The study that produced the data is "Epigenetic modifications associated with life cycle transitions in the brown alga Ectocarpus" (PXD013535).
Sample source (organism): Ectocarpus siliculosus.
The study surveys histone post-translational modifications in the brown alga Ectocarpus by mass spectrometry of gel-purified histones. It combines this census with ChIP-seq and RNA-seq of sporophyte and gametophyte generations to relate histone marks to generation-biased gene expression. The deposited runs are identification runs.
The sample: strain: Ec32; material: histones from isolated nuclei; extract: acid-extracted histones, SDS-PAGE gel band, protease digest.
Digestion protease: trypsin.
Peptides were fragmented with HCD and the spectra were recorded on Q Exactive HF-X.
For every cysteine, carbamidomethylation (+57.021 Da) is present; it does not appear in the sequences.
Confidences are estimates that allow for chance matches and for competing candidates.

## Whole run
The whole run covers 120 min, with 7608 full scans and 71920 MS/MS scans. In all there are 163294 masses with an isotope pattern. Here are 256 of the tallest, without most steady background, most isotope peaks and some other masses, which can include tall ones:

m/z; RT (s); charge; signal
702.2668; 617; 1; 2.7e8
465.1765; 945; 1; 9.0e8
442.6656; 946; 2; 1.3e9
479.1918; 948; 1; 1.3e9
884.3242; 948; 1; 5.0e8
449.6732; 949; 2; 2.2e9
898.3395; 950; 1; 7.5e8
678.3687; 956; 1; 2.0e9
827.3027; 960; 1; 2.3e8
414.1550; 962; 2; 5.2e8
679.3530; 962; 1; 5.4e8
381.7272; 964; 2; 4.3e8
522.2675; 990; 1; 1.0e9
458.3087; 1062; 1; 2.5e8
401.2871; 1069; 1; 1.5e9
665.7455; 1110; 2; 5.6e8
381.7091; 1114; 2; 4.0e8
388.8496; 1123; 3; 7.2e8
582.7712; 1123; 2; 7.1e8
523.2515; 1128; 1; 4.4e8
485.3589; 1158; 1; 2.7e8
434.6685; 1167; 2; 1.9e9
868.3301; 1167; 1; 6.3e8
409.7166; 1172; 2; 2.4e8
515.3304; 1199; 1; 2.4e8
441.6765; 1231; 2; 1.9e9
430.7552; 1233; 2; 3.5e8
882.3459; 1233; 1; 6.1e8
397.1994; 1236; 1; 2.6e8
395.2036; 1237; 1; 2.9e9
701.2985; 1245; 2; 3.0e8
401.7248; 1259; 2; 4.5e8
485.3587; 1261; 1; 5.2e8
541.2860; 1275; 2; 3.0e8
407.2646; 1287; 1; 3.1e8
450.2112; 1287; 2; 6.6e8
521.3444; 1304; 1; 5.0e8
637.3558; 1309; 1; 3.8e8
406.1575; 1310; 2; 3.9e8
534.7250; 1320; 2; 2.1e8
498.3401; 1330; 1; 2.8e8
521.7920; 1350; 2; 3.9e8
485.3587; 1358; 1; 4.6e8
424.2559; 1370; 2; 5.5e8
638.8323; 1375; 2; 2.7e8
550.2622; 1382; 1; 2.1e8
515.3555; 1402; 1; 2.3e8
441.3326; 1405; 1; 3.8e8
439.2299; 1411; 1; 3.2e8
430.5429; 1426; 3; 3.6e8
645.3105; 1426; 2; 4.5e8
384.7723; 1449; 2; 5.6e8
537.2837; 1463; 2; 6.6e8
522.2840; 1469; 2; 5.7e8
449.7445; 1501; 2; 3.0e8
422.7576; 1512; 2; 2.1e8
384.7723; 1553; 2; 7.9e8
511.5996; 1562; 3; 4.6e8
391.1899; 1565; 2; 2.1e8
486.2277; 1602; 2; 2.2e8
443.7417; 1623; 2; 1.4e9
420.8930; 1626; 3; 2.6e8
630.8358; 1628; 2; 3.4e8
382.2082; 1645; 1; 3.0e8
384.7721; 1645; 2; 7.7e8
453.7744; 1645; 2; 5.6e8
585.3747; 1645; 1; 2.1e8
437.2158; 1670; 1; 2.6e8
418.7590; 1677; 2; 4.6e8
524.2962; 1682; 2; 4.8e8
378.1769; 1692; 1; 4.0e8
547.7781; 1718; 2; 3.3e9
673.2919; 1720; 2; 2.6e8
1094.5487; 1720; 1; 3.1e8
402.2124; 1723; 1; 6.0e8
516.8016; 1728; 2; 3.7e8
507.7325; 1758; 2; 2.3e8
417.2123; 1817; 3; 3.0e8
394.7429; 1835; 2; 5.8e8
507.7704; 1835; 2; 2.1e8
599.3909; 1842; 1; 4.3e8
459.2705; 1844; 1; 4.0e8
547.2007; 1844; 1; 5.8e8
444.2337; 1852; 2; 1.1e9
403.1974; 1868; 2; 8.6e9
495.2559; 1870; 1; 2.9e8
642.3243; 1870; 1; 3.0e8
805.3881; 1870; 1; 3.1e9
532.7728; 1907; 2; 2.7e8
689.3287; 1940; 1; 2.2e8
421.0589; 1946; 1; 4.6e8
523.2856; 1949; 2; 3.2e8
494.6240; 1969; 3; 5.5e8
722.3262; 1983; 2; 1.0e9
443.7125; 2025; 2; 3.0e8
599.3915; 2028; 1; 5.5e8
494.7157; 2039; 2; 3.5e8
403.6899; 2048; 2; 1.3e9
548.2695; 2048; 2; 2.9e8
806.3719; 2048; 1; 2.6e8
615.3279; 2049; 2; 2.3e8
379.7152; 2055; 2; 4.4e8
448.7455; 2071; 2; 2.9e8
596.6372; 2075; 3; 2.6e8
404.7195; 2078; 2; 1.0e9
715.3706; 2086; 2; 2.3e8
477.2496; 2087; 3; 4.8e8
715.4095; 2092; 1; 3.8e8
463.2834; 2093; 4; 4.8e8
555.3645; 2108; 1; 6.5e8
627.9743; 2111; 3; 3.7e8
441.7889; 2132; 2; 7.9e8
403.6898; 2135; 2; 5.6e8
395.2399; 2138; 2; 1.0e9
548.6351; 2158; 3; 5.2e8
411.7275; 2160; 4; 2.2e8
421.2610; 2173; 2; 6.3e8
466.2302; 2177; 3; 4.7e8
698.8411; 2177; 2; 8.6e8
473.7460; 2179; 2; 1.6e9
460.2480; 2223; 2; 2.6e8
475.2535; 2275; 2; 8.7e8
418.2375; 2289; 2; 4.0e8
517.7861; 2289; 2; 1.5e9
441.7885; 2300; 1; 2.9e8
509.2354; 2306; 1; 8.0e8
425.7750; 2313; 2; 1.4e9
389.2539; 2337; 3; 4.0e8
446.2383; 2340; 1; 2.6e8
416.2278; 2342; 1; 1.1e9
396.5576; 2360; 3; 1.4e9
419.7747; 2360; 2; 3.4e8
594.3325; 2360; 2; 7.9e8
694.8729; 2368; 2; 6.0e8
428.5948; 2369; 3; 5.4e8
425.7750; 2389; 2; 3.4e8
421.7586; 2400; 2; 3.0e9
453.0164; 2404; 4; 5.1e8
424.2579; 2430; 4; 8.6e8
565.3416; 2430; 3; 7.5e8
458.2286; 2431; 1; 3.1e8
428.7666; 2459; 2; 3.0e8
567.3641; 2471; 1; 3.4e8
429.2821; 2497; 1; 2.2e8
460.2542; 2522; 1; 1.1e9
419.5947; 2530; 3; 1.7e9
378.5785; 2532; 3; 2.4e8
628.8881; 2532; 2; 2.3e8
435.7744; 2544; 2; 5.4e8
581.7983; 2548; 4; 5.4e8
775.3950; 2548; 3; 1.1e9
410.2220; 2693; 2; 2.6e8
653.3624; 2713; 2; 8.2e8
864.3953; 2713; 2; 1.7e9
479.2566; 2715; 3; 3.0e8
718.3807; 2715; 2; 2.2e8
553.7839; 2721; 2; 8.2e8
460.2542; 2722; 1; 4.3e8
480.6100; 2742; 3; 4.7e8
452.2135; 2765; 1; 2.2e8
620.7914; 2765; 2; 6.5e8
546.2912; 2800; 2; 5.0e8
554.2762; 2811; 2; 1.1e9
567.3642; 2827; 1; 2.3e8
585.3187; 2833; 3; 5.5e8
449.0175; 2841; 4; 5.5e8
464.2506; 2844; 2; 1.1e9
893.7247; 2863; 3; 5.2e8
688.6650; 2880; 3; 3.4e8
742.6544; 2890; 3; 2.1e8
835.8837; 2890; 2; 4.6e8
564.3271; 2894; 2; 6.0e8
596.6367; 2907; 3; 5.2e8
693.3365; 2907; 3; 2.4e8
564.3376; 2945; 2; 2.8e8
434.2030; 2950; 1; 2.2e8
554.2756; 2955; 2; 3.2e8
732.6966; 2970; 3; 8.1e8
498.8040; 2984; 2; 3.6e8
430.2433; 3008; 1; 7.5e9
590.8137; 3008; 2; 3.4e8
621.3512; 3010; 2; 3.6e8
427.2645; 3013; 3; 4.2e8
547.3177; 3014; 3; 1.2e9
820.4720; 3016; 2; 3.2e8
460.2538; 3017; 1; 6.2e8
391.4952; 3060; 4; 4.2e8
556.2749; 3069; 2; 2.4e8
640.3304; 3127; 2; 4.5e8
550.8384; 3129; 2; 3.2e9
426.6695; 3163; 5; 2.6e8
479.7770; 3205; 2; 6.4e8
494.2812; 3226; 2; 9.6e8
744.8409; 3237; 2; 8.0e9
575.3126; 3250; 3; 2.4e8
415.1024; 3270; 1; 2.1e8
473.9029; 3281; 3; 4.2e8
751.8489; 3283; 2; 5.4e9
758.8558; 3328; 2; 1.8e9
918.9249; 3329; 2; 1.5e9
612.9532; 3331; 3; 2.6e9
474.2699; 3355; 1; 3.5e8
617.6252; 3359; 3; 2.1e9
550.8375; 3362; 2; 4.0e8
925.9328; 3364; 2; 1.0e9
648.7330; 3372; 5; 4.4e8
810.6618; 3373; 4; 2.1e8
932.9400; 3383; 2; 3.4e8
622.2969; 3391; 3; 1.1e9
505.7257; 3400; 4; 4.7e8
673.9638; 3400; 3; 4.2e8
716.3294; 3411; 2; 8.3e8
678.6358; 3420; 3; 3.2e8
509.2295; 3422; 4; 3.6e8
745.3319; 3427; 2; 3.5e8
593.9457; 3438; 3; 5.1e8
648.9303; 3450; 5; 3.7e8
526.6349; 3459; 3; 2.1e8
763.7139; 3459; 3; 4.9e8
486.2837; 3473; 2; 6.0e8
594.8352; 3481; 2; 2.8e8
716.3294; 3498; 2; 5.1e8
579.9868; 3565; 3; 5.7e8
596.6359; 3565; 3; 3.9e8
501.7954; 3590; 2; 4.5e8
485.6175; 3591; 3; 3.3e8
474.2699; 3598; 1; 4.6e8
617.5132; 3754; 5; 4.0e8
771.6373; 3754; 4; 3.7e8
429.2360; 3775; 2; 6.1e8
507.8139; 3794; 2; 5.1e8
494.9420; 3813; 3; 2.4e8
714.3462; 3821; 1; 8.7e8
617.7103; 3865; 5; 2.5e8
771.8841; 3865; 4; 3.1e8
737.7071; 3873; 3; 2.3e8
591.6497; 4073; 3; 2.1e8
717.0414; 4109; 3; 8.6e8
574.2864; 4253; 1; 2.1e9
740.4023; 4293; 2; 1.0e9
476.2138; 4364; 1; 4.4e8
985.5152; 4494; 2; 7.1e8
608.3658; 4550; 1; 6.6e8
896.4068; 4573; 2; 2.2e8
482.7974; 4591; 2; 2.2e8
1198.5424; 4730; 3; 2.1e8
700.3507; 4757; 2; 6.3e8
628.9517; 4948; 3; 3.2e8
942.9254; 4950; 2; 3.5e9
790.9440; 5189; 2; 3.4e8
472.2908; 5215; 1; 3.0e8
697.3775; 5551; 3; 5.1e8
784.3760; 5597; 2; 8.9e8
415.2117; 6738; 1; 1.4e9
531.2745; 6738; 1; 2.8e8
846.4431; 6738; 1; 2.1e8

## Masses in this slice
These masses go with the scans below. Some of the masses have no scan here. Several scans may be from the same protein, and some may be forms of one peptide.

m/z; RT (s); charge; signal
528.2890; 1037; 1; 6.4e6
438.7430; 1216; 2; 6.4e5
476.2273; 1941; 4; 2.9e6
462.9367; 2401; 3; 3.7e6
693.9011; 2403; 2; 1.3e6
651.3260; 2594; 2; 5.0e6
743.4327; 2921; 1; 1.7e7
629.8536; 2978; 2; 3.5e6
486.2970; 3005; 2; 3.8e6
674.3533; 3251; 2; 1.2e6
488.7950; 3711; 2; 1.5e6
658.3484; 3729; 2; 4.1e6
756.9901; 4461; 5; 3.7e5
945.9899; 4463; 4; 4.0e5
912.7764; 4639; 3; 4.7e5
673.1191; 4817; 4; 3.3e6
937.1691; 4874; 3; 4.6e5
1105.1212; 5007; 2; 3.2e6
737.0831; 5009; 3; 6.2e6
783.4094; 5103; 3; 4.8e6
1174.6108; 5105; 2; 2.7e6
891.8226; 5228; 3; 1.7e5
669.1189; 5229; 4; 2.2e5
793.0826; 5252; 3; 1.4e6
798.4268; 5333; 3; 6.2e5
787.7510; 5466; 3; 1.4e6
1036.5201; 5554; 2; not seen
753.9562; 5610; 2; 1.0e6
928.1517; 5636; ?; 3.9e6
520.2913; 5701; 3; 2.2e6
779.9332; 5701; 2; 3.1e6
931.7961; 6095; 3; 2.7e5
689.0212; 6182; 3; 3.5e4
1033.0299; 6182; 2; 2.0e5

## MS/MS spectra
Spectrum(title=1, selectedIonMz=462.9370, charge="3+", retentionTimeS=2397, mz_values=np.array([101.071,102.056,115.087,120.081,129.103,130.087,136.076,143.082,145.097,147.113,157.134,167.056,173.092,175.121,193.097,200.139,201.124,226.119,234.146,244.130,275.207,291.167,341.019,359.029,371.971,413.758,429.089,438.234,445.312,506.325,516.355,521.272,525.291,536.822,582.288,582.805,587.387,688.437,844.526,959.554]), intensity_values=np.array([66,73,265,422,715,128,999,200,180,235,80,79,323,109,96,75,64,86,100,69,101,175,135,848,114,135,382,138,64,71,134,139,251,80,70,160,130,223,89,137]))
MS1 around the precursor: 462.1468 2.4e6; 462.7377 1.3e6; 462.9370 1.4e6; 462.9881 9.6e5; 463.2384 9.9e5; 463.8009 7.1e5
Interpretation: AATALDGVTAAAVKK
Probability correct: 0.99
Source protein: Mitochondrial Processing Peptidase alpha subunit (MPP, D8LCU2)
Assigned peaks: 115.087 -> a2 | 129.103 -> y1-18 | 130.087 -> y1-17 | 143.082 -> b2 | 147.113 -> y1 | 226.119 -> b3-18 | 244.130 -> b3 | 275.207 -> y2 | 413.758 -> y9-18^2+ | 445.312 -> y4 | 516.355 -> y5 | 536.822 -> y11^2+ | 582.288 -> b7-18 | 587.387 -> y6 | 688.437 -> y7 | 844.526 -> y9 | 959.554 -> y10

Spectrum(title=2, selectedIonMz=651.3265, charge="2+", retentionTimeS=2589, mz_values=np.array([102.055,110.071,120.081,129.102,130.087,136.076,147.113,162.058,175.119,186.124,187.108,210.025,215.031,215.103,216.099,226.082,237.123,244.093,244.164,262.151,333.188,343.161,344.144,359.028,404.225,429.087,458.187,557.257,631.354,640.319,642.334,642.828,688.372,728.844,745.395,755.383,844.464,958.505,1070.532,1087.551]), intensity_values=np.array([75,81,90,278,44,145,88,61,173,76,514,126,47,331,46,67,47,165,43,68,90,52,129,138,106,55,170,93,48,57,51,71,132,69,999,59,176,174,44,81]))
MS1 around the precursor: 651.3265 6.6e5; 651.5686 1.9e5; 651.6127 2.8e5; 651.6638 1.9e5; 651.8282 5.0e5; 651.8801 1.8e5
Interpretation: DVENVGGNLAASR
Probability correct: 0.99
Source protein: Mitochondrial Processing Peptidase alpha subunit (MPP, D8LCU2)
Assigned peaks: 102.055 -> E immonium | 175.119 -> y1 | 187.108 -> a2 | 215.103 -> b2 | 216.099 -> internal EN-28 | 226.082 -> internal EN-18 | 244.093 -> internal EN | 262.151 -> y2 | 333.188 -> y3 | 343.161 -> internal VEN | 344.144 -> b3 | 404.225 -> y4 | 458.187 -> b4 | 557.257 -> b5 | 631.354 -> y6 | 688.372 -> y7 | 745.395 -> y8 | 844.464 -> y9 | 958.505 -> y10 | 1070.532 -> y11-17 | 1087.551 -> y11

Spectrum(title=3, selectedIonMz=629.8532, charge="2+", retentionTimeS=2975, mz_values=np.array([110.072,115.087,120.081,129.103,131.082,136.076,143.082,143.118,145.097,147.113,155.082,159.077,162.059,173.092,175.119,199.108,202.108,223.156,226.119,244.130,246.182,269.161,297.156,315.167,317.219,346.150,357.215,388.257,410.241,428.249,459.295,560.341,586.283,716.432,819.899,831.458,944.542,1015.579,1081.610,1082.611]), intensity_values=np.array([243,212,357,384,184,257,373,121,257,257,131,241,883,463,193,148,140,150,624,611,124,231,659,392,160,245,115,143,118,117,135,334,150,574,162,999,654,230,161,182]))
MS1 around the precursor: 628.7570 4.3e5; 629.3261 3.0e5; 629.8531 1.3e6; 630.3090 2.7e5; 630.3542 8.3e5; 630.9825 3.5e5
Compared with scan 1, this peptide measures about 128.10 Da lighter. Shared peaks include that scan's b2, b3 and y1. Moved by the same mass: scan 1's y4 to 317.219 (y3 here), y5 to 388.257 (y4 here), y6 to 459.295 (y5 here), y7 to 560.341 (y6 here), y9 to 716.432 (y8 here).
Interpretation: AATALDGVTAAAVK
Probability correct: 0.99
Source protein: Mitochondrial Processing Peptidase alpha subunit (MPP, D8LCU2)
Assigned peaks: 115.087 -> a2 | 129.103 -> y1-18 | 143.082 -> b2 | 145.097 -> internal AT-28 | 147.113 -> y1 | 155.082 -> internal AT-18 | 173.092 -> internal AT | 226.119 -> b3-18 | 244.130 -> b3 | 246.182 -> y2 | 297.156 -> b4-18 | 315.167 -> b4 | 317.219 -> y3 | 357.215 -> internal ATAL | 388.257 -> y4 | 410.241 -> b5-18 | 428.249 -> b5 | 459.295 -> y5 | 560.341 -> y6 | 716.432 -> y8 | 831.458 -> y9 | 944.542 -> y10 | 1015.579 -> y11

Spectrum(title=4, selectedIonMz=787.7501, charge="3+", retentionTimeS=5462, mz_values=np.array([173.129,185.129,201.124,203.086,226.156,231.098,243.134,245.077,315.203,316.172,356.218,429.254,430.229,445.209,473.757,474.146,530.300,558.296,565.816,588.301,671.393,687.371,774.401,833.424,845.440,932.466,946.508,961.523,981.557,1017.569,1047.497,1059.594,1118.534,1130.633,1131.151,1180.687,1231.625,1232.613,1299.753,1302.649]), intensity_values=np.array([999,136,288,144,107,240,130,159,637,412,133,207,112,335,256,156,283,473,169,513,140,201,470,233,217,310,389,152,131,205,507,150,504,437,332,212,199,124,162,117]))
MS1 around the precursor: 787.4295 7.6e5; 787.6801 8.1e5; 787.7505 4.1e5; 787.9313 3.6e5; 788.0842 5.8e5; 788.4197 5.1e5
Interpretation: MEKPLYALLALADSASVGTDPAK
Probability correct: 0.99
Source protein: Mitochondrial Processing Peptidase alpha subunit (MPP, D8LCU2)
Assigned peaks: 185.129 -> internal AL | 201.124 -> y2-17 | 226.156 -> internal KP | 315.203 -> y3 | 430.229 -> y4 | 473.757 -> b8^2+ | 530.300 -> b9^2+ | 565.816 -> b10^2+ | 588.301 -> y6 | 687.371 -> y7 | 774.401 -> y8 | 833.424 -> b7 | 845.440 -> y9 | 932.466 -> y10 | 946.508 -> b8 | 1047.497 -> y11 | 1059.594 -> b9 | 1118.534 -> y12 | 1130.633 -> b10 | 1231.625 -> y13 | 1302.649 -> y14

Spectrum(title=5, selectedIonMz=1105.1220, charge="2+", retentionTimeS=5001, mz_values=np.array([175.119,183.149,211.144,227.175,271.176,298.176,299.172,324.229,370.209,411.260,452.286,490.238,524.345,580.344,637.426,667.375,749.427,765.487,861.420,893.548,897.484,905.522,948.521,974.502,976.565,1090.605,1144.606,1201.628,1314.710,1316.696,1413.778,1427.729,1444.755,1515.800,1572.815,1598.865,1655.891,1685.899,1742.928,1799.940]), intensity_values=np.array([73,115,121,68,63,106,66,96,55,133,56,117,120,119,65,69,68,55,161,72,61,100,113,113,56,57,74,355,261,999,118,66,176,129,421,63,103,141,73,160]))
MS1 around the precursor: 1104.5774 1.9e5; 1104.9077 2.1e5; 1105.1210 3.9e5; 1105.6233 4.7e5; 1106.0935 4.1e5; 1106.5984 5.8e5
Interpretation: LLSPILGAQPENAGVQTFVVR
Probability correct: 0.99
Source protein: Rieske domain-containing protein (Esi_0201_0029, D8LI27)
Assigned peaks: 175.119 -> y1 | 183.149 -> internal PI-28 | 211.144 -> internal PI | 227.175 -> b2 | 298.176 -> internal LSP | 324.229 -> internal PIL | 370.209 -> internal LGAQ | 411.260 -> b4 | 452.286 -> internal PILGA | 524.345 -> b5 | 580.344 -> internal PILGAQ | 637.426 -> b6 | 749.427 -> y6 | 765.487 -> b8 | 893.548 -> b9 | 905.522 -> y8 | 948.521 -> y18^2+ | 976.565 -> y9 | 1090.605 -> y10 | 1201.628 -> y11-18 | 1316.696 -> y12 | 1427.729 -> y13-17 | 1444.755 -> y13 | 1515.800 -> y14 | 1572.815 -> y15 | 1685.899 -> y16

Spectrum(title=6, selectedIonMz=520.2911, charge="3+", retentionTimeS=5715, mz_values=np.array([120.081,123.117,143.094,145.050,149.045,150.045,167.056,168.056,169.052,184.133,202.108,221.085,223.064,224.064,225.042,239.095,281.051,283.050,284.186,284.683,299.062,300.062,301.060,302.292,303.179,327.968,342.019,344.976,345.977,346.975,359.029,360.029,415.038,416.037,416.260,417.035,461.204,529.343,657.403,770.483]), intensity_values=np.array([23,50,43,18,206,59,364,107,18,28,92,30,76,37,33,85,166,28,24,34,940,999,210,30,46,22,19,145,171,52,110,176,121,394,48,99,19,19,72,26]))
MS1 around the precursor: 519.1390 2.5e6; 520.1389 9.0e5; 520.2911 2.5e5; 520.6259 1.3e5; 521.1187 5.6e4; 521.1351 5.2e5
Interpretation: ASAPAYEVLGALLGAR
Probability correct: 0.70
Source protein: Mitochondrial Processing Peptidase alpha subunit (MPP, D8LCU2), if the peptide is right
Assigned peaks: 303.179 -> y3 | 416.260 -> y4 | 529.343 -> y5 | 657.403 -> y7 | 770.483 -> y8

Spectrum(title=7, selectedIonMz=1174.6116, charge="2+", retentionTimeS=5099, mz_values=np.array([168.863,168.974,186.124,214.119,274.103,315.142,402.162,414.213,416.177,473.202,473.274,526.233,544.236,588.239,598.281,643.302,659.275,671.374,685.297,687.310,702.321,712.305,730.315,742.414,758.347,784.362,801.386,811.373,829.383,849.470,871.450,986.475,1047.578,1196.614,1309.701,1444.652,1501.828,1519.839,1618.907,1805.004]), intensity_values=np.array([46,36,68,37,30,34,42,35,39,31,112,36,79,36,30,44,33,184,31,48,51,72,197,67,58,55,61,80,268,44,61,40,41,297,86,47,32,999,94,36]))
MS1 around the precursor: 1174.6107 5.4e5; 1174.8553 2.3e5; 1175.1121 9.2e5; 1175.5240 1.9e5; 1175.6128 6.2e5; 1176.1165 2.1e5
Interpretation: AASGEQWVPILPIDEAPTPGTAK
Probability correct: 0.99
Source protein: Rieske domain-containing protein (Esi_0201_0029, D8LI27)
Assigned peaks: 274.103 -> internal SGE | 402.162 -> internal SGEQ | 414.213 -> internal QWV | 416.177 -> b5 | 473.274 -> y5 | 526.233 -> b6-18 | 544.236 -> b6 | 671.374 -> y7 | 702.321 -> a7 | 712.305 -> b7-18 | 730.315 -> b7 | 742.414 -> y8 | 801.386 -> a8 | 811.373 -> b8-18 | 829.383 -> b8 | 871.450 -> y9 | 986.475 -> y10 | 1196.614 -> y12 | 1309.701 -> y13 | 1501.828 -> y15-18 | 1519.839 -> y15 | 1618.907 -> y16 | 1805.004 -> y17

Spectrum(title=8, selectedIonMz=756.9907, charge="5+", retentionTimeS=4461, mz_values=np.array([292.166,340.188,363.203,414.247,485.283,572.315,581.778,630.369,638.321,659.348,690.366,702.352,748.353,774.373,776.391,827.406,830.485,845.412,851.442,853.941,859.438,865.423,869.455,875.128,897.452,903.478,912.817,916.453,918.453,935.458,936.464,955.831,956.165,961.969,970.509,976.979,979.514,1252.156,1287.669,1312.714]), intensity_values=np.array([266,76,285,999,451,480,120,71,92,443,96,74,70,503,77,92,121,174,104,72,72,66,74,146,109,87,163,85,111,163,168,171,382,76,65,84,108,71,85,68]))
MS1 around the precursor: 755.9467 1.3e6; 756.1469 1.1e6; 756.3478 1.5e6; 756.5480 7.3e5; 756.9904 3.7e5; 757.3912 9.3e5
Interpretation: YKAPGITVIGVNVPHEDFKSQAEAALEAADSSAPAAR
Probability correct: 0.90
Source protein: Mitochondrial Processing Peptidase alpha subunit (MPP, D8LCU2)
Assigned peaks: 292.166 -> b2 | 363.203 -> b3 | 414.247 -> y4 | 485.283 -> y5 | 572.315 -> y6 | 659.348 -> y7 | 774.373 -> y8 | 827.406 -> y9-18 | 830.485 -> b8 | 845.412 -> y9 | 851.442 -> b24^3+ | 875.128 -> b25^3+ | 912.817 -> b26^3+ | 916.453 -> y10 | 955.831 -> b27^3+ | 956.165 -> b27^3+ isotope | 979.514 -> b28^3+

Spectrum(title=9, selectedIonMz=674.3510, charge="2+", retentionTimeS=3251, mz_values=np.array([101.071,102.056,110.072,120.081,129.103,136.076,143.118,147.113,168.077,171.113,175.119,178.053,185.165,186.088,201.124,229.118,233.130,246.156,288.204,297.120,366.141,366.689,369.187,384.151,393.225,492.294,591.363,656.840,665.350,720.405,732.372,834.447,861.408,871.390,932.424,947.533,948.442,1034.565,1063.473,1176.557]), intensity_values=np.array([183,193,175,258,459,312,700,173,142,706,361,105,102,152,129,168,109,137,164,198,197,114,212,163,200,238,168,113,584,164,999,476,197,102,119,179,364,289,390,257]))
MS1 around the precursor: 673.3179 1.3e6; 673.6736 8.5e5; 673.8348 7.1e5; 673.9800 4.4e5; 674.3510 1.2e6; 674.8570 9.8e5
Interpretation: QGQSLNEVVFAR
Probability correct: 0.90
Source protein: Uncharacterized protein (Esi_0215_0027, D7FRJ4)
Assigned peaks: 101.071 -> a1 | 102.056 -> E immonium | 120.081 -> F immonium | 168.077 -> b2-18 | 175.119 -> y1 | 186.088 -> b2 | 246.156 -> y2 | 297.120 -> b3-17 | 384.151 -> b4-17 | 393.225 -> y3 | 492.294 -> y4 | 591.363 -> y5 | 665.350 -> precursor-18^2+ | 720.405 -> y6 | 834.447 -> y7 | 947.533 -> y8 | 1034.565 -> y9
Probably co-isolated: AVLDSEPSMEIR, 2+, precursor 673.83. Ions: 171.113 -> b2 | 288.204 -> y2 | 732.372 -> y6 | 948.442 -> y8 | 1063.473 -> y9 | 1176.557 -> y10

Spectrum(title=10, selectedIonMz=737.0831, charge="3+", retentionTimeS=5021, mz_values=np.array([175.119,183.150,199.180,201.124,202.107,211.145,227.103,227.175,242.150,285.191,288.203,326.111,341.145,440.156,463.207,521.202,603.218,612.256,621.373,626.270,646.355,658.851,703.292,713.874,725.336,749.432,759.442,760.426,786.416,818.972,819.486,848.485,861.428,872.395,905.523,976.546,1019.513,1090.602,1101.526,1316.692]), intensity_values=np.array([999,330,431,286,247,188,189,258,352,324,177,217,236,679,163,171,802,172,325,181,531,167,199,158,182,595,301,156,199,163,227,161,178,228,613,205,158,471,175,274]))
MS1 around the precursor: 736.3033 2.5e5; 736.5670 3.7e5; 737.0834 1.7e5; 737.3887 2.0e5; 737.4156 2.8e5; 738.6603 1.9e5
Same neutral mass as scan 5, at another charge and at about the same time. The peaks in common include that scan's b2, y1, y6, y8, y9, y10 and y12.
Interpretation: LLSPILGAQPENAGVQTFVVR
Probability correct: 0.90
Source protein: Rieske domain-containing protein (Esi_0201_0029, D8LI27)
Assigned peaks: 175.119 -> y1 | 199.180 -> a2 | 227.175 -> b2 | 242.150 -> internal LGA | 341.145 -> internal PEN | 621.373 -> y5 | 658.851 -> y12^2+ | 713.874 -> y13-18^2+ | 749.432 -> y6 | 905.523 -> y8 | 976.546 -> y9 | 1090.602 -> y10 | 1316.692 -> y12

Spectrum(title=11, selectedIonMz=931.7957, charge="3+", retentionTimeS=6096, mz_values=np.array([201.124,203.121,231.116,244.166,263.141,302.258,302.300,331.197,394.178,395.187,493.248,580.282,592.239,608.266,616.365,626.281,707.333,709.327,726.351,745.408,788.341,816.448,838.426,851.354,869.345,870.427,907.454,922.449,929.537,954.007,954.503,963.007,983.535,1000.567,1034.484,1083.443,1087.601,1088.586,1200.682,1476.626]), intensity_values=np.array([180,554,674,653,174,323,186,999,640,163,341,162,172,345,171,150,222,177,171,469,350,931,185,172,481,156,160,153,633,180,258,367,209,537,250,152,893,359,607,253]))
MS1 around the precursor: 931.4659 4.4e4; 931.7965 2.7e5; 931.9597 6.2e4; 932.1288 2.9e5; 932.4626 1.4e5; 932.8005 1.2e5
Interpretation: MVYVSECPPDSAGTVLSALAESVVSPK
Probability correct: 0.99
Source protein: Mitochondrial Processing Peptidase alpha subunit (MPP, D8LCU2)
Assigned peaks: 201.124 -> internal TV | 203.121 -> a2 | 231.116 -> b2 | 244.166 -> y2 | 263.141 -> internal VY | 331.197 -> y3 | 394.178 -> b3 | 493.248 -> b4 | 580.282 -> b5 | 616.365 -> y6 | 709.327 -> b6 | 745.408 -> y7 | 816.448 -> y8 | 869.345 -> b7 | 929.537 -> y9 | 954.007 -> y20-18^2+ | 954.503 -> y20-17^2+ | 963.007 -> y20^2+ | 983.535 -> y10-17 | 1000.567 -> y10 | 1087.601 -> y11 | 1200.682 -> y12 | 1476.626 -> b14-18

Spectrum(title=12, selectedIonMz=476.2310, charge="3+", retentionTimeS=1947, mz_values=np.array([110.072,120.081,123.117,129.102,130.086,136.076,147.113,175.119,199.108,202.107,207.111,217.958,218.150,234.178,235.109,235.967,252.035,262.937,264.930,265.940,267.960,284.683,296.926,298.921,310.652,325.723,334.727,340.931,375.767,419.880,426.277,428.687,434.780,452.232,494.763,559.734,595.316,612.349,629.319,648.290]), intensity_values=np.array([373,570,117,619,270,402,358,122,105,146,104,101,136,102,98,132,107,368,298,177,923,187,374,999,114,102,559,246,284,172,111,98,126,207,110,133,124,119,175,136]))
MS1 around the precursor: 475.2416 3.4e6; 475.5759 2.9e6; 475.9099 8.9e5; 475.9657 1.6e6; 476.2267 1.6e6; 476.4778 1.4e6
Interpretation: AYRPCPSFTEAK
Probability correct: 0.90
Source protein: Uncharacterized protein (Esi_0215_0027, D7FRJ4)
Assigned peaks: 120.081 -> F immonium | 129.102 -> y1-18 | 130.086 -> y1-17 | 136.076 -> Y immonium | 147.113 -> y1 | 207.111 -> a2 | 218.150 -> y2 | 235.109 -> b2 | 595.316 -> y5 | 648.290 -> b5

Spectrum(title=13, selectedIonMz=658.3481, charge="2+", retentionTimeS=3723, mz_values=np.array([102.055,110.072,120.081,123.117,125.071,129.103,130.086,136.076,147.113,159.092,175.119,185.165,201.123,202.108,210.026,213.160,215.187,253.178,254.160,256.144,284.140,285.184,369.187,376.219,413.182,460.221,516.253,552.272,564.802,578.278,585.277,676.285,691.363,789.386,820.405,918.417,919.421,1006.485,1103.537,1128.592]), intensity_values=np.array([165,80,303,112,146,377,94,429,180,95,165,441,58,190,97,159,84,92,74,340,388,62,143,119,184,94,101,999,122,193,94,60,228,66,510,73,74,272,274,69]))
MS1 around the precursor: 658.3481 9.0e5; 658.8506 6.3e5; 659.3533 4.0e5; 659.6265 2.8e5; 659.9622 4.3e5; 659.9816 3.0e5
Interpretation: IVPWEISDASAK
Probability correct: 0.99
Source protein: Mitochondrial Processing Peptidase alpha subunit (MPP, D8LCU2)
Assigned peaks: 102.055 -> E immonium | 129.103 -> y1-18 | 130.086 -> y1-17 | 147.113 -> y1 | 159.092 -> W immonium | 185.165 -> a2 | 201.123 -> y2-17 | 213.160 -> b2 | 256.144 -> internal PW-28 | 284.140 -> internal PW | 376.219 -> y4 | 413.182 -> internal PWE | 552.272 -> y10^2+ | 578.278 -> y6 | 691.363 -> y7 | 820.405 -> y8 | 1006.485 -> y9 | 1103.537 -> y10

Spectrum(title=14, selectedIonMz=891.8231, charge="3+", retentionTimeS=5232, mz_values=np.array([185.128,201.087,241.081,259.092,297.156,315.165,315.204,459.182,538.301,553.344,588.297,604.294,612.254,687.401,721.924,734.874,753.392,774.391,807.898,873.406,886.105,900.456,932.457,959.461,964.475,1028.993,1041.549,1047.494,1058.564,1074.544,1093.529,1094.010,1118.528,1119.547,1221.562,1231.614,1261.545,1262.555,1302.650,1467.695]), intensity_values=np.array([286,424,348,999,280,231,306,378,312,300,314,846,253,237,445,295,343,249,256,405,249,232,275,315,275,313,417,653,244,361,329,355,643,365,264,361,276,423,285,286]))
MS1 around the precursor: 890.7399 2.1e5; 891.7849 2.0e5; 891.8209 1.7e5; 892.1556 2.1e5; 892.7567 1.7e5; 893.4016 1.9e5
Relative to scan 4, the neutral mass is about 312.22 Da heavier. The peaks in common include scan 4's y3, y6, y8, y11, y12, y13 and y14. Shifted by that mass, divided by the ion's charge: that scan's b10^2+ to 721.924 (b13^2+ here).
Interpretation: ALKMEKPLYALLALADSASVGTDPAK
Probability correct: 0.90
Source protein: Mitochondrial Processing Peptidase alpha subunit (MPP, D8LCU2)
Assigned peaks: 185.128 -> b2 | 315.165 -> internal ASVG | 315.204 -> y3 | 588.297 -> y6 | 721.924 -> b13^2+ | 774.391 -> y8 | 1047.494 -> y11 | 1118.528 -> y12 | 1231.614 -> y13 | 1302.650 -> y14

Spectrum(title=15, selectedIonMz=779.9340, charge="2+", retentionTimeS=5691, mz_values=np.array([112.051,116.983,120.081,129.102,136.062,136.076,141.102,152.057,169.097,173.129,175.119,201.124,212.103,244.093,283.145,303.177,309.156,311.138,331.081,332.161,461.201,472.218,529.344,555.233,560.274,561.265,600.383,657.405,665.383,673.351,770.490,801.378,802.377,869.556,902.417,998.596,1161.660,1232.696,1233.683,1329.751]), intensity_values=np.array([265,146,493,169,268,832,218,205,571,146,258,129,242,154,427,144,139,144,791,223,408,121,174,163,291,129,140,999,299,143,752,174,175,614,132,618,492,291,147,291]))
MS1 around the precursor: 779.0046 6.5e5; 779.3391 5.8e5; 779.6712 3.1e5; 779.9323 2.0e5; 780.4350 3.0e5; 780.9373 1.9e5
Interpretation: ASAPAYEVLGALLGAR
Probability correct: 0.99
Source protein: Mitochondrial Processing Peptidase alpha subunit (MPP, D8LCU2)
Assigned peaks: 136.076 -> Y immonium | 141.102 -> internal AP-28 | 169.097 -> internal AP | 175.119 -> y1 | 212.103 -> b3-18 | 303.177 -> y3 | 309.156 -> b4-18 | 332.161 -> internal PAY | 461.201 -> internal PAYE | 529.344 -> y5 | 560.274 -> internal PAYEV | 561.265 -> b6 | 600.383 -> y6 | 657.405 -> y7 | 665.383 -> y13^2+ | 673.351 -> internal PAYEVL | 770.490 -> y8 | 869.556 -> y9 | 998.596 -> y10 | 1161.660 -> y11 | 1232.696 -> y12 | 1329.751 -> y13

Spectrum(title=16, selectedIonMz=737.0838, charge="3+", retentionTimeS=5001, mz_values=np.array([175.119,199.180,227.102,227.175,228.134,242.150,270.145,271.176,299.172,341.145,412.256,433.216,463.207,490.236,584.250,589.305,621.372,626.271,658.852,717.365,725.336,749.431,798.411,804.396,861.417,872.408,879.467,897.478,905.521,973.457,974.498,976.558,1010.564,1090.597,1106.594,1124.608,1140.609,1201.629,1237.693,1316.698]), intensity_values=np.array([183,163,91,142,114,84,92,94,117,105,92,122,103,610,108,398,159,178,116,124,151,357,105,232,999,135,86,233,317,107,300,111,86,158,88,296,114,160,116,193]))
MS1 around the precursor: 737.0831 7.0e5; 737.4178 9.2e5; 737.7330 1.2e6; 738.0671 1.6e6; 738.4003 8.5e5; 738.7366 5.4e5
Same neutral mass as scan 5, in a different charge state and at about the same time. Recurring here: that scan's b2, y1, y6, y8, y9, y10 and y12.
Interpretation: LLSPILGAQPENAGVQTFVVR
Probability correct: 0.90
Source protein: Rieske domain-containing protein (Esi_0201_0029, D8LI27)
Assigned peaks: 175.119 -> y1 | 199.180 -> a2 | 227.175 -> b2 | 228.134 -> internal AGV | 242.150 -> internal LGA | 341.145 -> internal PEN | 621.372 -> y5 | 658.852 -> y12^2+ | 749.431 -> y6 | 905.521 -> y8 | 976.558 -> y9 | 1090.597 -> y10 | 1201.629 -> y11-18 | 1316.698 -> y12

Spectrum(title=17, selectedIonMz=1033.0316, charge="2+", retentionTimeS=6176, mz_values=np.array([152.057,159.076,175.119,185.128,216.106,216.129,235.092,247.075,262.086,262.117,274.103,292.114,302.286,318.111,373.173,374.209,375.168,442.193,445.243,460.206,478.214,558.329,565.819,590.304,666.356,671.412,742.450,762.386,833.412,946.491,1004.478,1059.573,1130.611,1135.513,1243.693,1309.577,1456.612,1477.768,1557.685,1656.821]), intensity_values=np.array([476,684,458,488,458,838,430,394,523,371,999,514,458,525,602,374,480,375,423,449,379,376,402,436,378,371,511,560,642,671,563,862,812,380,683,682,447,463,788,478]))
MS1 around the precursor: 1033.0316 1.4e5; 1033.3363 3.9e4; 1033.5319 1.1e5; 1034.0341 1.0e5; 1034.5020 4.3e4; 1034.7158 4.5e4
Compared with scan 4, this peptide measures about 296.18 Da lighter. The peaks in common include that scan's b7, b8, b9, b10 and b10^2+. Shifted by that mass: that scan's y6 to 292.114 (y3 here), y8 to 478.214 (y5 here).
Interpretation: MEKPLYALLALADSASVGTD
Probability correct: 0.90
Source protein: Mitochondrial Processing Peptidase alpha subunit (MPP, D8LCU2)
Assigned peaks: 235.092 -> y2 | 274.103 -> y3-18 | 292.114 -> y3 | 373.173 -> y4-18 | 445.243 -> internal PLYA | 460.206 -> y5-18 | 478.214 -> y5 | 565.819 -> b10^2+ | 671.412 -> internal PLYALL | 762.386 -> b6 | 833.412 -> b7 | 946.491 -> b8 | 1059.573 -> b9 | 1130.611 -> b10 | 1243.693 -> b11 | 1656.821 -> b16-18

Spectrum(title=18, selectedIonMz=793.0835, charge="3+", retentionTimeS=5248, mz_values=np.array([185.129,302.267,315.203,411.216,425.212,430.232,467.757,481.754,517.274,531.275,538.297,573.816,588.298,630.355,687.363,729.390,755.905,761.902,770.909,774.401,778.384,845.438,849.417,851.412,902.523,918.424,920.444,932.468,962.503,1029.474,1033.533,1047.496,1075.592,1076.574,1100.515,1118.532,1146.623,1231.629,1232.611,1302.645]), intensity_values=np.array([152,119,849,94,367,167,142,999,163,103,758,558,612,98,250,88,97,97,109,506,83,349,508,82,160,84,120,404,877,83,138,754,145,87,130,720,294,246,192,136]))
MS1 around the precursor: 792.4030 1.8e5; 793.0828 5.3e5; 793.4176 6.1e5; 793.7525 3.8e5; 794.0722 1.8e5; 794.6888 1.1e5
Relative to scan 4, the neutral mass is about 16.00 Da heavier. Shared peaks include scan 4's y6, y7, y8, y9, y10, y11, y12 and y14. Shifted by that mass, divided by the ion's charge: scan 4's b7 to 849.417, b8 to 962.503, b8^2+ to 481.754, b9 to 1075.592, b9^2+ to 538.297.
Interpretation: M(+15.99)EKPLYALLALADSASVGTDPAK
Probability correct: 0.99
Source protein: Mitochondrial Processing Peptidase alpha subunit (MPP, D8LCU2)
Assigned peaks: 185.129 -> internal AL | 315.203 -> y3 | 425.212 -> b7^2+ | 430.232 -> y4 | 481.754 -> b8^2+ | 531.275 -> y5 | 538.297 -> b9^2+ | 573.816 -> b10^2+ | 588.298 -> y6 | 630.355 -> b11^2+ | 687.363 -> y7 | 755.905 -> y16-18^2+ | 774.401 -> y8 | 778.384 -> b6 | 845.438 -> y9 | 849.417 -> b7 | 932.468 -> y10 | 962.503 -> b8 | 1047.496 -> y11 | 1075.592 -> b9 | 1100.515 -> y12-18 | 1118.532 -> y12 | 1146.623 -> b10 | 1302.645 -> y14

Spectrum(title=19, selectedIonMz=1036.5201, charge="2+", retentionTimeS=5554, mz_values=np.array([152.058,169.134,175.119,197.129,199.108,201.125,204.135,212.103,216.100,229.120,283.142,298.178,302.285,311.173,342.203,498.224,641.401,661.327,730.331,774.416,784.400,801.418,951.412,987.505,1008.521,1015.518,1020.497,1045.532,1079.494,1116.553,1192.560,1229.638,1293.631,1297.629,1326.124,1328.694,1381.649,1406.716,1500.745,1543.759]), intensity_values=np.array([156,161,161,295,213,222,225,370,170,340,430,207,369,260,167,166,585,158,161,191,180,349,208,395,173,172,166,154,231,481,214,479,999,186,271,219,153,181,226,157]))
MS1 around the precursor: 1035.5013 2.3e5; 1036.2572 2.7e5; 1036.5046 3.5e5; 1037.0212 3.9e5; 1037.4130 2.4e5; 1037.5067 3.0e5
Interpretation: IDIETGDVIEWCPNLLGK
Probability correct: 0.99
Source protein: Rieske domain-containing protein (Esi_0201_0029, D8LI27)
Assigned peaks: 201.125 -> a2 | 204.135 -> y2 | 229.120 -> b2 | 342.203 -> b3 | 641.401 -> y6 | 784.400 -> y7-17 | 801.418 -> y7 | 987.505 -> y8 | 1116.553 -> y9 | 1229.638 -> y10 | 1328.694 -> y11 | 1500.745 -> y13

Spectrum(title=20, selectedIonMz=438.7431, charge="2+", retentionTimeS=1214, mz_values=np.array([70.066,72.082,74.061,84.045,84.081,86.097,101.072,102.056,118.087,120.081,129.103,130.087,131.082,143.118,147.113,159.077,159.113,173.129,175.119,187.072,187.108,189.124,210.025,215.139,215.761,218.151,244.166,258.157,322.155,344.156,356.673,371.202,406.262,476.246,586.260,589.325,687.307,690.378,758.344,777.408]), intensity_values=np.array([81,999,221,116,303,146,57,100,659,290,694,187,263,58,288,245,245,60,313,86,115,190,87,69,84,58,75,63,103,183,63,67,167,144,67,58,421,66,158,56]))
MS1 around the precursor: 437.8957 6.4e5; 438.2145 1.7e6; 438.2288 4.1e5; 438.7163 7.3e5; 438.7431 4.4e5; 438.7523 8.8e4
Interpretation: VSTLSNGAK
Probability correct: 0.99
Source protein: Mitochondrial Processing Peptidase alpha subunit (MPP, D8LCU2)
Assigned peaks: 72.082 -> V immonium | 74.061 -> T immonium | 84.081 -> K-17 immonium | 86.097 -> L/I immonium | 129.103 -> y1-18 | 130.087 -> y1-17 | 147.113 -> y1 | 159.113 -> a2 | 187.108 -> b2 | 218.151 -> y2 | 371.202 -> y4-18 | 476.246 -> y5 | 589.325 -> y6 | 690.378 -> y7 | 777.408 -> y8

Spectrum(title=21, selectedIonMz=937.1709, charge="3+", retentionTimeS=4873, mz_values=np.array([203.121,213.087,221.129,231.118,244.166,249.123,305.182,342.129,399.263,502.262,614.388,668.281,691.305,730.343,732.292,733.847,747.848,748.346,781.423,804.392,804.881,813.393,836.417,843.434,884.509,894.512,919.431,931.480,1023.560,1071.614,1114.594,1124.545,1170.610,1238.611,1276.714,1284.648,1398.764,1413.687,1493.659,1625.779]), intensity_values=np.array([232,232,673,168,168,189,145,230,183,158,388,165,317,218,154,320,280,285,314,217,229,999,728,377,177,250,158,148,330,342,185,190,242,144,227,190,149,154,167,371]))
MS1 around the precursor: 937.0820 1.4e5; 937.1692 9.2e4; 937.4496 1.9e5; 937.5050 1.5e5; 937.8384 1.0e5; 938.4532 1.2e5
Interpretation: CPPANQPLSFSLVSNNIIKDPVLGTK
Probability correct: 0.60
Source protein: Rieske domain-containing protein (Esi_0201_0029, D8LI27), if the peptide is right
Assigned peaks: 305.182 -> y3 | 614.388 -> y6 | 668.281 -> b6 | 1071.614 -> y20^2+ | 1276.714 -> y24^2+

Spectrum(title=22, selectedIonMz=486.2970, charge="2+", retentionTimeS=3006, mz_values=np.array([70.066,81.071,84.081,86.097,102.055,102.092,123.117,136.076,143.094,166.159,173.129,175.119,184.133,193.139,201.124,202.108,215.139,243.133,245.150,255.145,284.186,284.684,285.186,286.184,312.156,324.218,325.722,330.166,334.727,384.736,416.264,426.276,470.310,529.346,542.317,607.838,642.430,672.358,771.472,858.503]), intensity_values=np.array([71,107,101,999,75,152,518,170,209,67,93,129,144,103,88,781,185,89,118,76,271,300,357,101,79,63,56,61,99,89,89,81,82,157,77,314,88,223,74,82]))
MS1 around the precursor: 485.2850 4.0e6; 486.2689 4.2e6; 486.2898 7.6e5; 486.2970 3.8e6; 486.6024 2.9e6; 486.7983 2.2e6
Interpretation: LSEIILQR
Probability correct: 0.99
Source protein: Mitochondrial Processing Peptidase alpha subunit (MPP, D8LCU2)
Assigned peaks: 86.097 -> L/I immonium | 102.055 -> E immonium | 173.129 -> a2 | 175.119 -> y1 | 201.124 -> b2 | 312.156 -> b3-18 | 330.166 -> b3 | 416.264 -> y3 | 529.346 -> y4 | 642.430 -> y5 | 771.472 -> y6 | 858.503 -> y7

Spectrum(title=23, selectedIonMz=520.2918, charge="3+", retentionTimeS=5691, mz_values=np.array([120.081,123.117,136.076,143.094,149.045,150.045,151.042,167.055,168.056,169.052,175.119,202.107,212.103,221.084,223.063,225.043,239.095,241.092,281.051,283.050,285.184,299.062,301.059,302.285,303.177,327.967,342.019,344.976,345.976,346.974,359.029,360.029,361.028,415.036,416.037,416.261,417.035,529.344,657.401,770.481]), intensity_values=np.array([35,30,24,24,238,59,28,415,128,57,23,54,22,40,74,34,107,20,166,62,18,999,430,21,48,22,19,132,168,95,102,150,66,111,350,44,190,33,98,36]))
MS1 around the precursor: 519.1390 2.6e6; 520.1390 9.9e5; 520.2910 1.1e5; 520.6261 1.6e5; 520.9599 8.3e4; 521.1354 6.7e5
Same neutral mass as scan 15, at another charge and at about the same time. Shared peaks include scan 15's y1, y3, y5, y7 and y8.
Interpretation: ASAPAYEVLGALLGAR
Probability correct: 0.80
Source protein: Mitochondrial Processing Peptidase alpha subunit (MPP, D8LCU2), if the peptide is right
Assigned peaks: 136.076 -> Y immonium | 175.119 -> y1 | 212.103 -> b3-18 | 303.177 -> y3 | 416.261 -> y4 | 529.344 -> y5 | 657.401 -> y7 | 770.481 -> y8

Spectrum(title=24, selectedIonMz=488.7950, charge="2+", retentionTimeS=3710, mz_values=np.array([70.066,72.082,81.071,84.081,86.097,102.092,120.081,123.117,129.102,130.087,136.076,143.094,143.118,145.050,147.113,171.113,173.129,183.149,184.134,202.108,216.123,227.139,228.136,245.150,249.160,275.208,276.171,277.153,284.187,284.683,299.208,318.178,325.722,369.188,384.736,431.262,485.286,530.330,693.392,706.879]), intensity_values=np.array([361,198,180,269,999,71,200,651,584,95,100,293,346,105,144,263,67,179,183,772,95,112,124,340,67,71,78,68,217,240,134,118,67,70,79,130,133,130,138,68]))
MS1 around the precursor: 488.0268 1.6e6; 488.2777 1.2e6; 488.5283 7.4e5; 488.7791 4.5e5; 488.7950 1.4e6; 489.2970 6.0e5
Interpretation: GLLYVLGNK
Probability correct: 0.99
Source protein: Rieske domain-containing protein (Esi_0201_0029, D8LI27)
Assigned peaks: 72.082 -> V immonium | 84.081 -> K-17 immonium | 86.097 -> L/I immonium | 129.102 -> y1-18 | 130.087 -> y1-17 | 136.076 -> Y immonium | 143.118 -> a2 | 147.113 -> y1 | 171.113 -> b2 | 318.178 -> y3 | 431.262 -> y4 | 530.330 -> y5 | 693.392 -> y6

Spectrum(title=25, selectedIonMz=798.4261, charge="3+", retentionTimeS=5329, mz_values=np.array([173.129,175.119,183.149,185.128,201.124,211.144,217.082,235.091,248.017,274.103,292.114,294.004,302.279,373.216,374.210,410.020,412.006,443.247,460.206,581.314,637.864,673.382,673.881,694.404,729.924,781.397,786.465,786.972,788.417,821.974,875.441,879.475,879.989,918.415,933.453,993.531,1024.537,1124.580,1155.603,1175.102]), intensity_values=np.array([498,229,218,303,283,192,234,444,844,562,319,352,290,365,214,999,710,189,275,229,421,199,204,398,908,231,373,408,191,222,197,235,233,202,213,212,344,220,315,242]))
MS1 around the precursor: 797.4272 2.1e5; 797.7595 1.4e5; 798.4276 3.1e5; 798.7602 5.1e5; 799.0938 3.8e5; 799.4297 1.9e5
Compared with scan 17, the neutral mass is about 328.21 Da heavier. Shared peaks include scan 17's y2 and y3. Moved by the same mass, divided by the ion's charge: that scan's b10^2+ to 729.924 (b13^2+ here).
Interpretation: ALKM(+15.99)EKPLYALLALADSASVGTD
Probability correct: 0.90
Source protein: Mitochondrial Processing Peptidase alpha subunit (MPP, D8LCU2)
Assigned peaks: 185.128 -> b2 | 217.082 -> y2-18 | 235.091 -> y2 | 274.103 -> y3-18 | 292.114 -> y3 | 374.210 -> internal PLY | 460.206 -> y5-18 | 581.314 -> b10^2+ | 637.864 -> b11^2+ | 694.404 -> b12^2+ | 729.924 -> b13^2+ | 786.465 -> b14^2+ | 786.972 -> b14^2+ isotope | 993.531 -> b19-17^2+

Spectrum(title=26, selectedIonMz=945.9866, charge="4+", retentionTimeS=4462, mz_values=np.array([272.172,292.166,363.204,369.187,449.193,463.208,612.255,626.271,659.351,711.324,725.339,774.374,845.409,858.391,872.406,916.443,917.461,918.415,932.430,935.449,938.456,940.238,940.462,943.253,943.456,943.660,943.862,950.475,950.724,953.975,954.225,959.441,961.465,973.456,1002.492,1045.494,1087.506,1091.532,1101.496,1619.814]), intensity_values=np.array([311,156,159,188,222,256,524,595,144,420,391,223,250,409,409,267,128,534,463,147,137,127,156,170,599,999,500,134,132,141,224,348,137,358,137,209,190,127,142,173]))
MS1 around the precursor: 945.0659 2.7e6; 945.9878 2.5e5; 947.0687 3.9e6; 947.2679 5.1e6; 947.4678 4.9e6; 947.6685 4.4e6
The same neutral mass as scan 8, in a different charge state and at about the same time. Shared peaks include that scan's b2, b3, y7, y8, y9 and y10.
Interpretation: YKAPGITVIGVNVPHEDFKSQAEAALEAADSSAPAAR
Probability correct: 0.60
Source protein: Mitochondrial Processing Peptidase alpha subunit (MPP, D8LCU2), if the peptide is right
Assigned peaks: 292.166 -> b2 | 363.204 -> b3 | 659.351 -> y7 | 774.374 -> y8 | 845.409 -> y9 | 916.443 -> y10 | 1045.494 -> y11

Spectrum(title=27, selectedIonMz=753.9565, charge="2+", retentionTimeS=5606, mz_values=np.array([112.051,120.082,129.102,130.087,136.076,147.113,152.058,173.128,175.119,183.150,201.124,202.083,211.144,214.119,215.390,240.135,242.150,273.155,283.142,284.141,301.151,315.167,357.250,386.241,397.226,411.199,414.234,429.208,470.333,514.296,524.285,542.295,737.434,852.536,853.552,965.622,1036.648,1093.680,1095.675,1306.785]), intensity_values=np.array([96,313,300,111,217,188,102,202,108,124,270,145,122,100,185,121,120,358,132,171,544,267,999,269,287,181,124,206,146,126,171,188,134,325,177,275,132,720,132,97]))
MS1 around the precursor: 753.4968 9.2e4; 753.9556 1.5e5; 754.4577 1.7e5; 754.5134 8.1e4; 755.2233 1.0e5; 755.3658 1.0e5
Interpretation: ISGGVGALVPWLPIK
Probability correct: 0.99
Source protein: Uncharacterized protein (Esi_0215_0027, D7FRJ4)
Assigned peaks: 129.102 -> y1-18 | 130.087 -> y1-17 | 147.113 -> y1 | 173.128 -> a2 | 183.150 -> internal LP-28 | 201.124 -> b2 | 202.083 -> internal SGG | 211.144 -> internal LP | 214.119 -> internal GGV | 240.135 -> b3-18 | 242.150 -> internal GAL | 284.141 -> internal PW | 301.151 -> internal SGGV | 315.167 -> b4 | 357.250 -> y3 | 386.241 -> a5 | 397.226 -> internal PWL | 414.234 -> b5 | 470.333 -> y4 | 514.296 -> a7 | 524.285 -> b7-18 | 542.295 -> b7 | 852.536 -> y7 | 965.622 -> y8 | 1036.648 -> y9 | 1093.680 -> y10 | 1306.785 -> y13

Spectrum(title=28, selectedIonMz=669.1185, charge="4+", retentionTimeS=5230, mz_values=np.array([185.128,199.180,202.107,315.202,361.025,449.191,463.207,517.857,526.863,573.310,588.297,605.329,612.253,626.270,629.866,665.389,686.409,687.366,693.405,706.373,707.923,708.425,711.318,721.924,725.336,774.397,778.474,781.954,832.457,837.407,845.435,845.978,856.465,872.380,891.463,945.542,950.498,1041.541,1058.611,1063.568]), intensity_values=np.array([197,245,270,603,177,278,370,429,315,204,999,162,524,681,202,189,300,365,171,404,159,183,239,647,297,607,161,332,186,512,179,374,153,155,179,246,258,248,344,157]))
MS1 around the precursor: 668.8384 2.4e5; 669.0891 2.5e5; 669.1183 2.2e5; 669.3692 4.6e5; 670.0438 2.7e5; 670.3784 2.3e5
Same neutral mass as scan 14, in a different charge state and at about the same time. Recurring here: scan 14's b2, b13^2+, y3, y6 and y8.
Interpretation: ALKMEKPLYALLALADSASVGTDPAK
Probability correct: 0.90
Source protein: Mitochondrial Processing Peptidase alpha subunit (MPP, D8LCU2)
Assigned peaks: 185.128 -> b2 | 315.202 -> y3 | 573.310 -> b5 | 588.297 -> y6 | 629.866 -> b11^2+ | 686.409 -> b12^2+ | 687.366 -> y7 | 721.924 -> b13^2+ | 774.397 -> y8 | 778.474 -> b14^2+ | 845.435 -> y9
Probably co-isolated: IIDFKNTILIMTSNLGSK, 3+, precursor 670.04. Ions: 605.329 -> y6 | 706.373 -> y7 | 832.457 -> b7 | 837.407 -> y8 | 945.542 -> b8 | 950.498 -> y9

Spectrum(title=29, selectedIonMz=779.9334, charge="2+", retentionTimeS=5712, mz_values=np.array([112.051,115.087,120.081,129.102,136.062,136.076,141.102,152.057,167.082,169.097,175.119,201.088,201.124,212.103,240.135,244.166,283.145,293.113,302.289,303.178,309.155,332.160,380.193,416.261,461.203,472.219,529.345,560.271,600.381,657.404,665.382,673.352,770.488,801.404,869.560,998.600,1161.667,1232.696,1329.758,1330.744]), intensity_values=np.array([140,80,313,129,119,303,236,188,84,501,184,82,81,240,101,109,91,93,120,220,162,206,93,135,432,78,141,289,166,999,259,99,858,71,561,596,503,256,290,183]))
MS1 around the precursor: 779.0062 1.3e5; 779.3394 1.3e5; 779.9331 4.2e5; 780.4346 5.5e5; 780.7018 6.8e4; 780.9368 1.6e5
The same precursor as scan 15 and at about the same time. Recurring here: that scan's y7, y8, y9, y10, y11, y12, y13 and y13^2+.
Interpretation: ASAPAYEVLGALLGAR
Probability correct: 0.99
Source protein: Mitochondrial Processing Peptidase alpha subunit (MPP, D8LCU2)
Assigned peaks: 136.076 -> Y immonium | 141.102 -> internal AP-28 | 169.097 -> internal AP | 175.119 -> y1 | 212.103 -> b3-18 | 240.135 -> internal APA | 293.113 -> internal YE | 303.178 -> y3 | 309.155 -> b4-18 | 332.160 -> internal PAY | 380.193 -> b5-18 | 416.261 -> y4 | 461.203 -> internal PAYE | 529.345 -> y5 | 560.271 -> internal PAYEV | 600.381 -> y6 | 657.404 -> y7 | 665.382 -> y13^2+ | 673.352 -> internal PAYEVL | 770.488 -> y8 | 869.560 -> y9 | 998.600 -> y10 | 1161.667 -> y11 | 1232.696 -> y12 | 1329.758 -> y13

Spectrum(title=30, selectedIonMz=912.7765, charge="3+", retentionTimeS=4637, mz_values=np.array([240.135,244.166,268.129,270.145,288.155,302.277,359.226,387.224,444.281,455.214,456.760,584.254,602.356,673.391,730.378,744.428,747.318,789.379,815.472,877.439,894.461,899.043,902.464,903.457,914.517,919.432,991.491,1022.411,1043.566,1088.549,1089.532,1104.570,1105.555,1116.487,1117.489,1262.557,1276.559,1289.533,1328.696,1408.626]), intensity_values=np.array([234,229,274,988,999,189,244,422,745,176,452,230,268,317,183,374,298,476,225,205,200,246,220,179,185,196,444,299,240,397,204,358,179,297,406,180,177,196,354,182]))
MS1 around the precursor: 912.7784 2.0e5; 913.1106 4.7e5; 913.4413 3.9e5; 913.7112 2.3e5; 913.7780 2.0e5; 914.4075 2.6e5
Interpretation: SSLVPLDEEYMGSPSTMPAAASAPVTK
Probability correct: 0.90
Source protein: Mitochondrial Processing Peptidase alpha subunit (MPP, D8LCU2)
Assigned peaks: 240.135 -> internal PAA | 270.145 -> b3-18 | 288.155 -> b3 | 387.224 -> b4 | 444.281 -> y4 | 455.214 -> internal PLDE | 456.760 -> y10^2+ | 602.356 -> y6 | 673.391 -> y7 | 744.428 -> y8 | 747.318 -> internal PLDEEY | 815.472 -> y9 | 1043.566 -> y11 | 1328.696 -> y14 | 1408.626 -> b13

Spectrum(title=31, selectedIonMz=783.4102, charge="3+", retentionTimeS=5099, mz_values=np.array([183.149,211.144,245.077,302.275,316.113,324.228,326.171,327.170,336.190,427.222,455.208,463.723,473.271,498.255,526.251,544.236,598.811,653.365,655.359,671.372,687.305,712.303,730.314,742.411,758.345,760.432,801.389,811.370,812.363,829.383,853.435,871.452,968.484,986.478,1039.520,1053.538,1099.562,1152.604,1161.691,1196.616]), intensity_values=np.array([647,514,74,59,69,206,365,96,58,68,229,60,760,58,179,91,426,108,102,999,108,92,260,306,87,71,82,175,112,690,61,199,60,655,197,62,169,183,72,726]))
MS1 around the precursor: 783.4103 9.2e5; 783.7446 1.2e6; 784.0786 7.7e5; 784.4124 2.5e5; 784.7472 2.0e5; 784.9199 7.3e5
The same neutral mass as scan 7, at another charge and at about the same time. The peaks in common include scan 7's b7, b8, y5, y7, y8, y9, y10 and y12.
Interpretation: AASGEQWVPILPIDEAPTPGTAK
Probability correct: 0.99
Source protein: Rieske domain-containing protein (Esi_0201_0029, D8LI27)
Assigned peaks: 183.149 -> internal PI-28 | 211.144 -> internal PI | 245.077 -> internal DE | 316.113 -> internal DEA | 324.228 -> internal PIL | 326.171 -> internal PID | 336.190 -> y7^2+ | 427.222 -> y9-18^2+ | 473.271 -> y5 | 526.251 -> internal PIDEA | 544.236 -> b6 | 598.811 -> y12^2+ | 653.365 -> y7-18 | 655.359 -> y13^2+ | 671.372 -> y7 | 712.303 -> b7-18 | 730.314 -> b7 | 742.411 -> y8 | 801.389 -> a8 | 811.370 -> b8-18 | 812.363 -> b8-17 | 829.383 -> b8 | 853.435 -> y9-18 | 871.452 -> y9 | 986.478 -> y10 | 1039.520 -> b10 | 1099.562 -> y11 | 1152.604 -> b11 | 1196.616 -> y12

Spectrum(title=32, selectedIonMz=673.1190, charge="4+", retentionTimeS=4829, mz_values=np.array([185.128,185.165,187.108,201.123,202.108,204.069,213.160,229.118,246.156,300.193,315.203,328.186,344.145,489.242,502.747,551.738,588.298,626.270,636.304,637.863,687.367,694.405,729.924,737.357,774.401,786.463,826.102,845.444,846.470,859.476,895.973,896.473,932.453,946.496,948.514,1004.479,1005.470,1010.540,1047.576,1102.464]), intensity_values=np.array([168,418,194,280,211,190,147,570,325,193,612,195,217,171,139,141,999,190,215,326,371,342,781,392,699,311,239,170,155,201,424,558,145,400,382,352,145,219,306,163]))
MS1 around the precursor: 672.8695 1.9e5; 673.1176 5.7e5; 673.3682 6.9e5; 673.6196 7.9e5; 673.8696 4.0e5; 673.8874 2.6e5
Against scan 14, this peptide measures about 16.00 Da heavier. The peaks in common include scan 14's b2, y3, y6 and y8. Moved by the same mass, divided by the ion's charge: scan 14's b13^2+ to 729.924.
Interpretation: ALKM(+15.99)EKPLYALLALADSASVGTDPAK
Probability correct: 0.90
Source protein: Mitochondrial Processing Peptidase alpha subunit (MPP, D8LCU2)
Assigned peaks: 185.128 -> b2 | 187.108 -> internal SV | 201.123 -> y2-17 | 315.203 -> y3 | 588.298 -> y6 | 637.863 -> b11^2+ | 687.367 -> y7 | 694.405 -> b12^2+ | 729.924 -> b13^2+ | 774.401 -> y8 | 786.463 -> b14^2+ | 845.444 -> y9

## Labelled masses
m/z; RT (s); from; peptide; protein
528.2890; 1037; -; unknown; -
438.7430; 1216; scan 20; VSTLSNGAK; MPP
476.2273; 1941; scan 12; AYRPCPSFTEAK; Uncharacterized protein (D7FRJ4)
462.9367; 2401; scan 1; AATALDGVTAAAVKK; MPP
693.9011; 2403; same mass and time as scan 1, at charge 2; AATALDGVTAAAVKK; MPP
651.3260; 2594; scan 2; DVENVGGNLAASR; MPP
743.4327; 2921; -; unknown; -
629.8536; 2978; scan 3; AATALDGVTAAAVK; MPP
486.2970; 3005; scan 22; LSEIILQR; MPP
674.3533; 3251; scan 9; QGQSLNEVVFAR; Uncharacterized protein (D7FRJ4)
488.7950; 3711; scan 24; GLLYVLGNK; Rieske domain-containing protein (D8LI27)
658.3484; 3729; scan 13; IVPWEISDASAK; MPP
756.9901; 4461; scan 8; YKAPGITVIGVNVPHEDFKSQAEAALEAADSSAPAAR; MPP
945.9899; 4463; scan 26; YKAPGITVIGVNVPHEDFKSQAEAALEAADSSAPAAR (uncertain); MPP, if the peptide is right
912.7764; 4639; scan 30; SSLVPLDEEYMGSPSTMPAAASAPVTK; MPP
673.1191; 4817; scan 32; ALKM(+15.99)EKPLYALLALADSASVGTDPAK; MPP
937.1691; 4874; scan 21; CPPANQPLSFSLVSNNIIKDPVLGTK (uncertain); Rieske domain-containing protein (D8LI27), if the peptide is right
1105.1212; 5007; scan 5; LLSPILGAQPENAGVQTFVVR; Rieske domain-containing protein (D8LI27)
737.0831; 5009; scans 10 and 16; LLSPILGAQPENAGVQTFVVR; Rieske domain-containing protein (D8LI27)
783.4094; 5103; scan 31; AASGEQWVPILPIDEAPTPGTAK; Rieske domain-containing protein (D8LI27)
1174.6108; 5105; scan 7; AASGEQWVPILPIDEAPTPGTAK; Rieske domain-containing protein (D8LI27)
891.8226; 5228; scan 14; ALKMEKPLYALLALADSASVGTDPAK; MPP
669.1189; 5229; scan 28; ALKMEKPLYALLALADSASVGTDPAK; MPP
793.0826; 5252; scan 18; M(+15.99)EKPLYALLALADSASVGTDPAK; MPP
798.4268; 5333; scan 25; ALKM(+15.99)EKPLYALLALADSASVGTD; MPP
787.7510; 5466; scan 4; MEKPLYALLALADSASVGTDPAK; MPP
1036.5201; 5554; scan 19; IDIETGDVIEWCPNLLGK; Rieske domain-containing protein (D8LI27)
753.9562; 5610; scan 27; ISGGVGALVPWLPIK; Uncharacterized protein (D7FRJ4)
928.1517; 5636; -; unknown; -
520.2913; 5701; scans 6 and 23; ASAPAYEVLGALLGAR (uncertain); MPP, if the peptide is right
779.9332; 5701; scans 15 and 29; ASAPAYEVLGALLGAR; MPP
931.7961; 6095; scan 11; MVYVSECPPDSAGTVLSALAESVVSPK; MPP
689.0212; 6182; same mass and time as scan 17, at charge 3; MEKPLYALLALADSASVGTD; MPP
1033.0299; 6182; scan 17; MEKPLYALLALADSASVGTD; MPP

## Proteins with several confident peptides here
- Scans 1, 2, 3, 4, 8, 11, 13, 14, 15, 17, 18, 20, 22, 25, 28, 29, 30 and 32: 14 peptides of Mitochondrial Processing Peptidase alpha subunit (MPP, D8LCU2). These scans cover residues 28-63, 119-131, 136-182, 230-266, 299-314 and 380-420 of its 451 residues. Scans 6, 23 and 26 may belong here too.
- Scans 5, 7, 10, 16, 19, 24 and 31: 4 peptides of Rieske domain-containing protein (Esi_0201_0029, D8LI27). These scans cover residues 44-66, 83-91 and 118-156 of its 194 residues. Scan 21 may belong here too.
- Scans 9, 12 and 27: 3 peptides of Uncharacterized protein (Esi_0215_0027, D7FRJ4). These scans cover residues 84-110 and 116-127 of its 164 residues.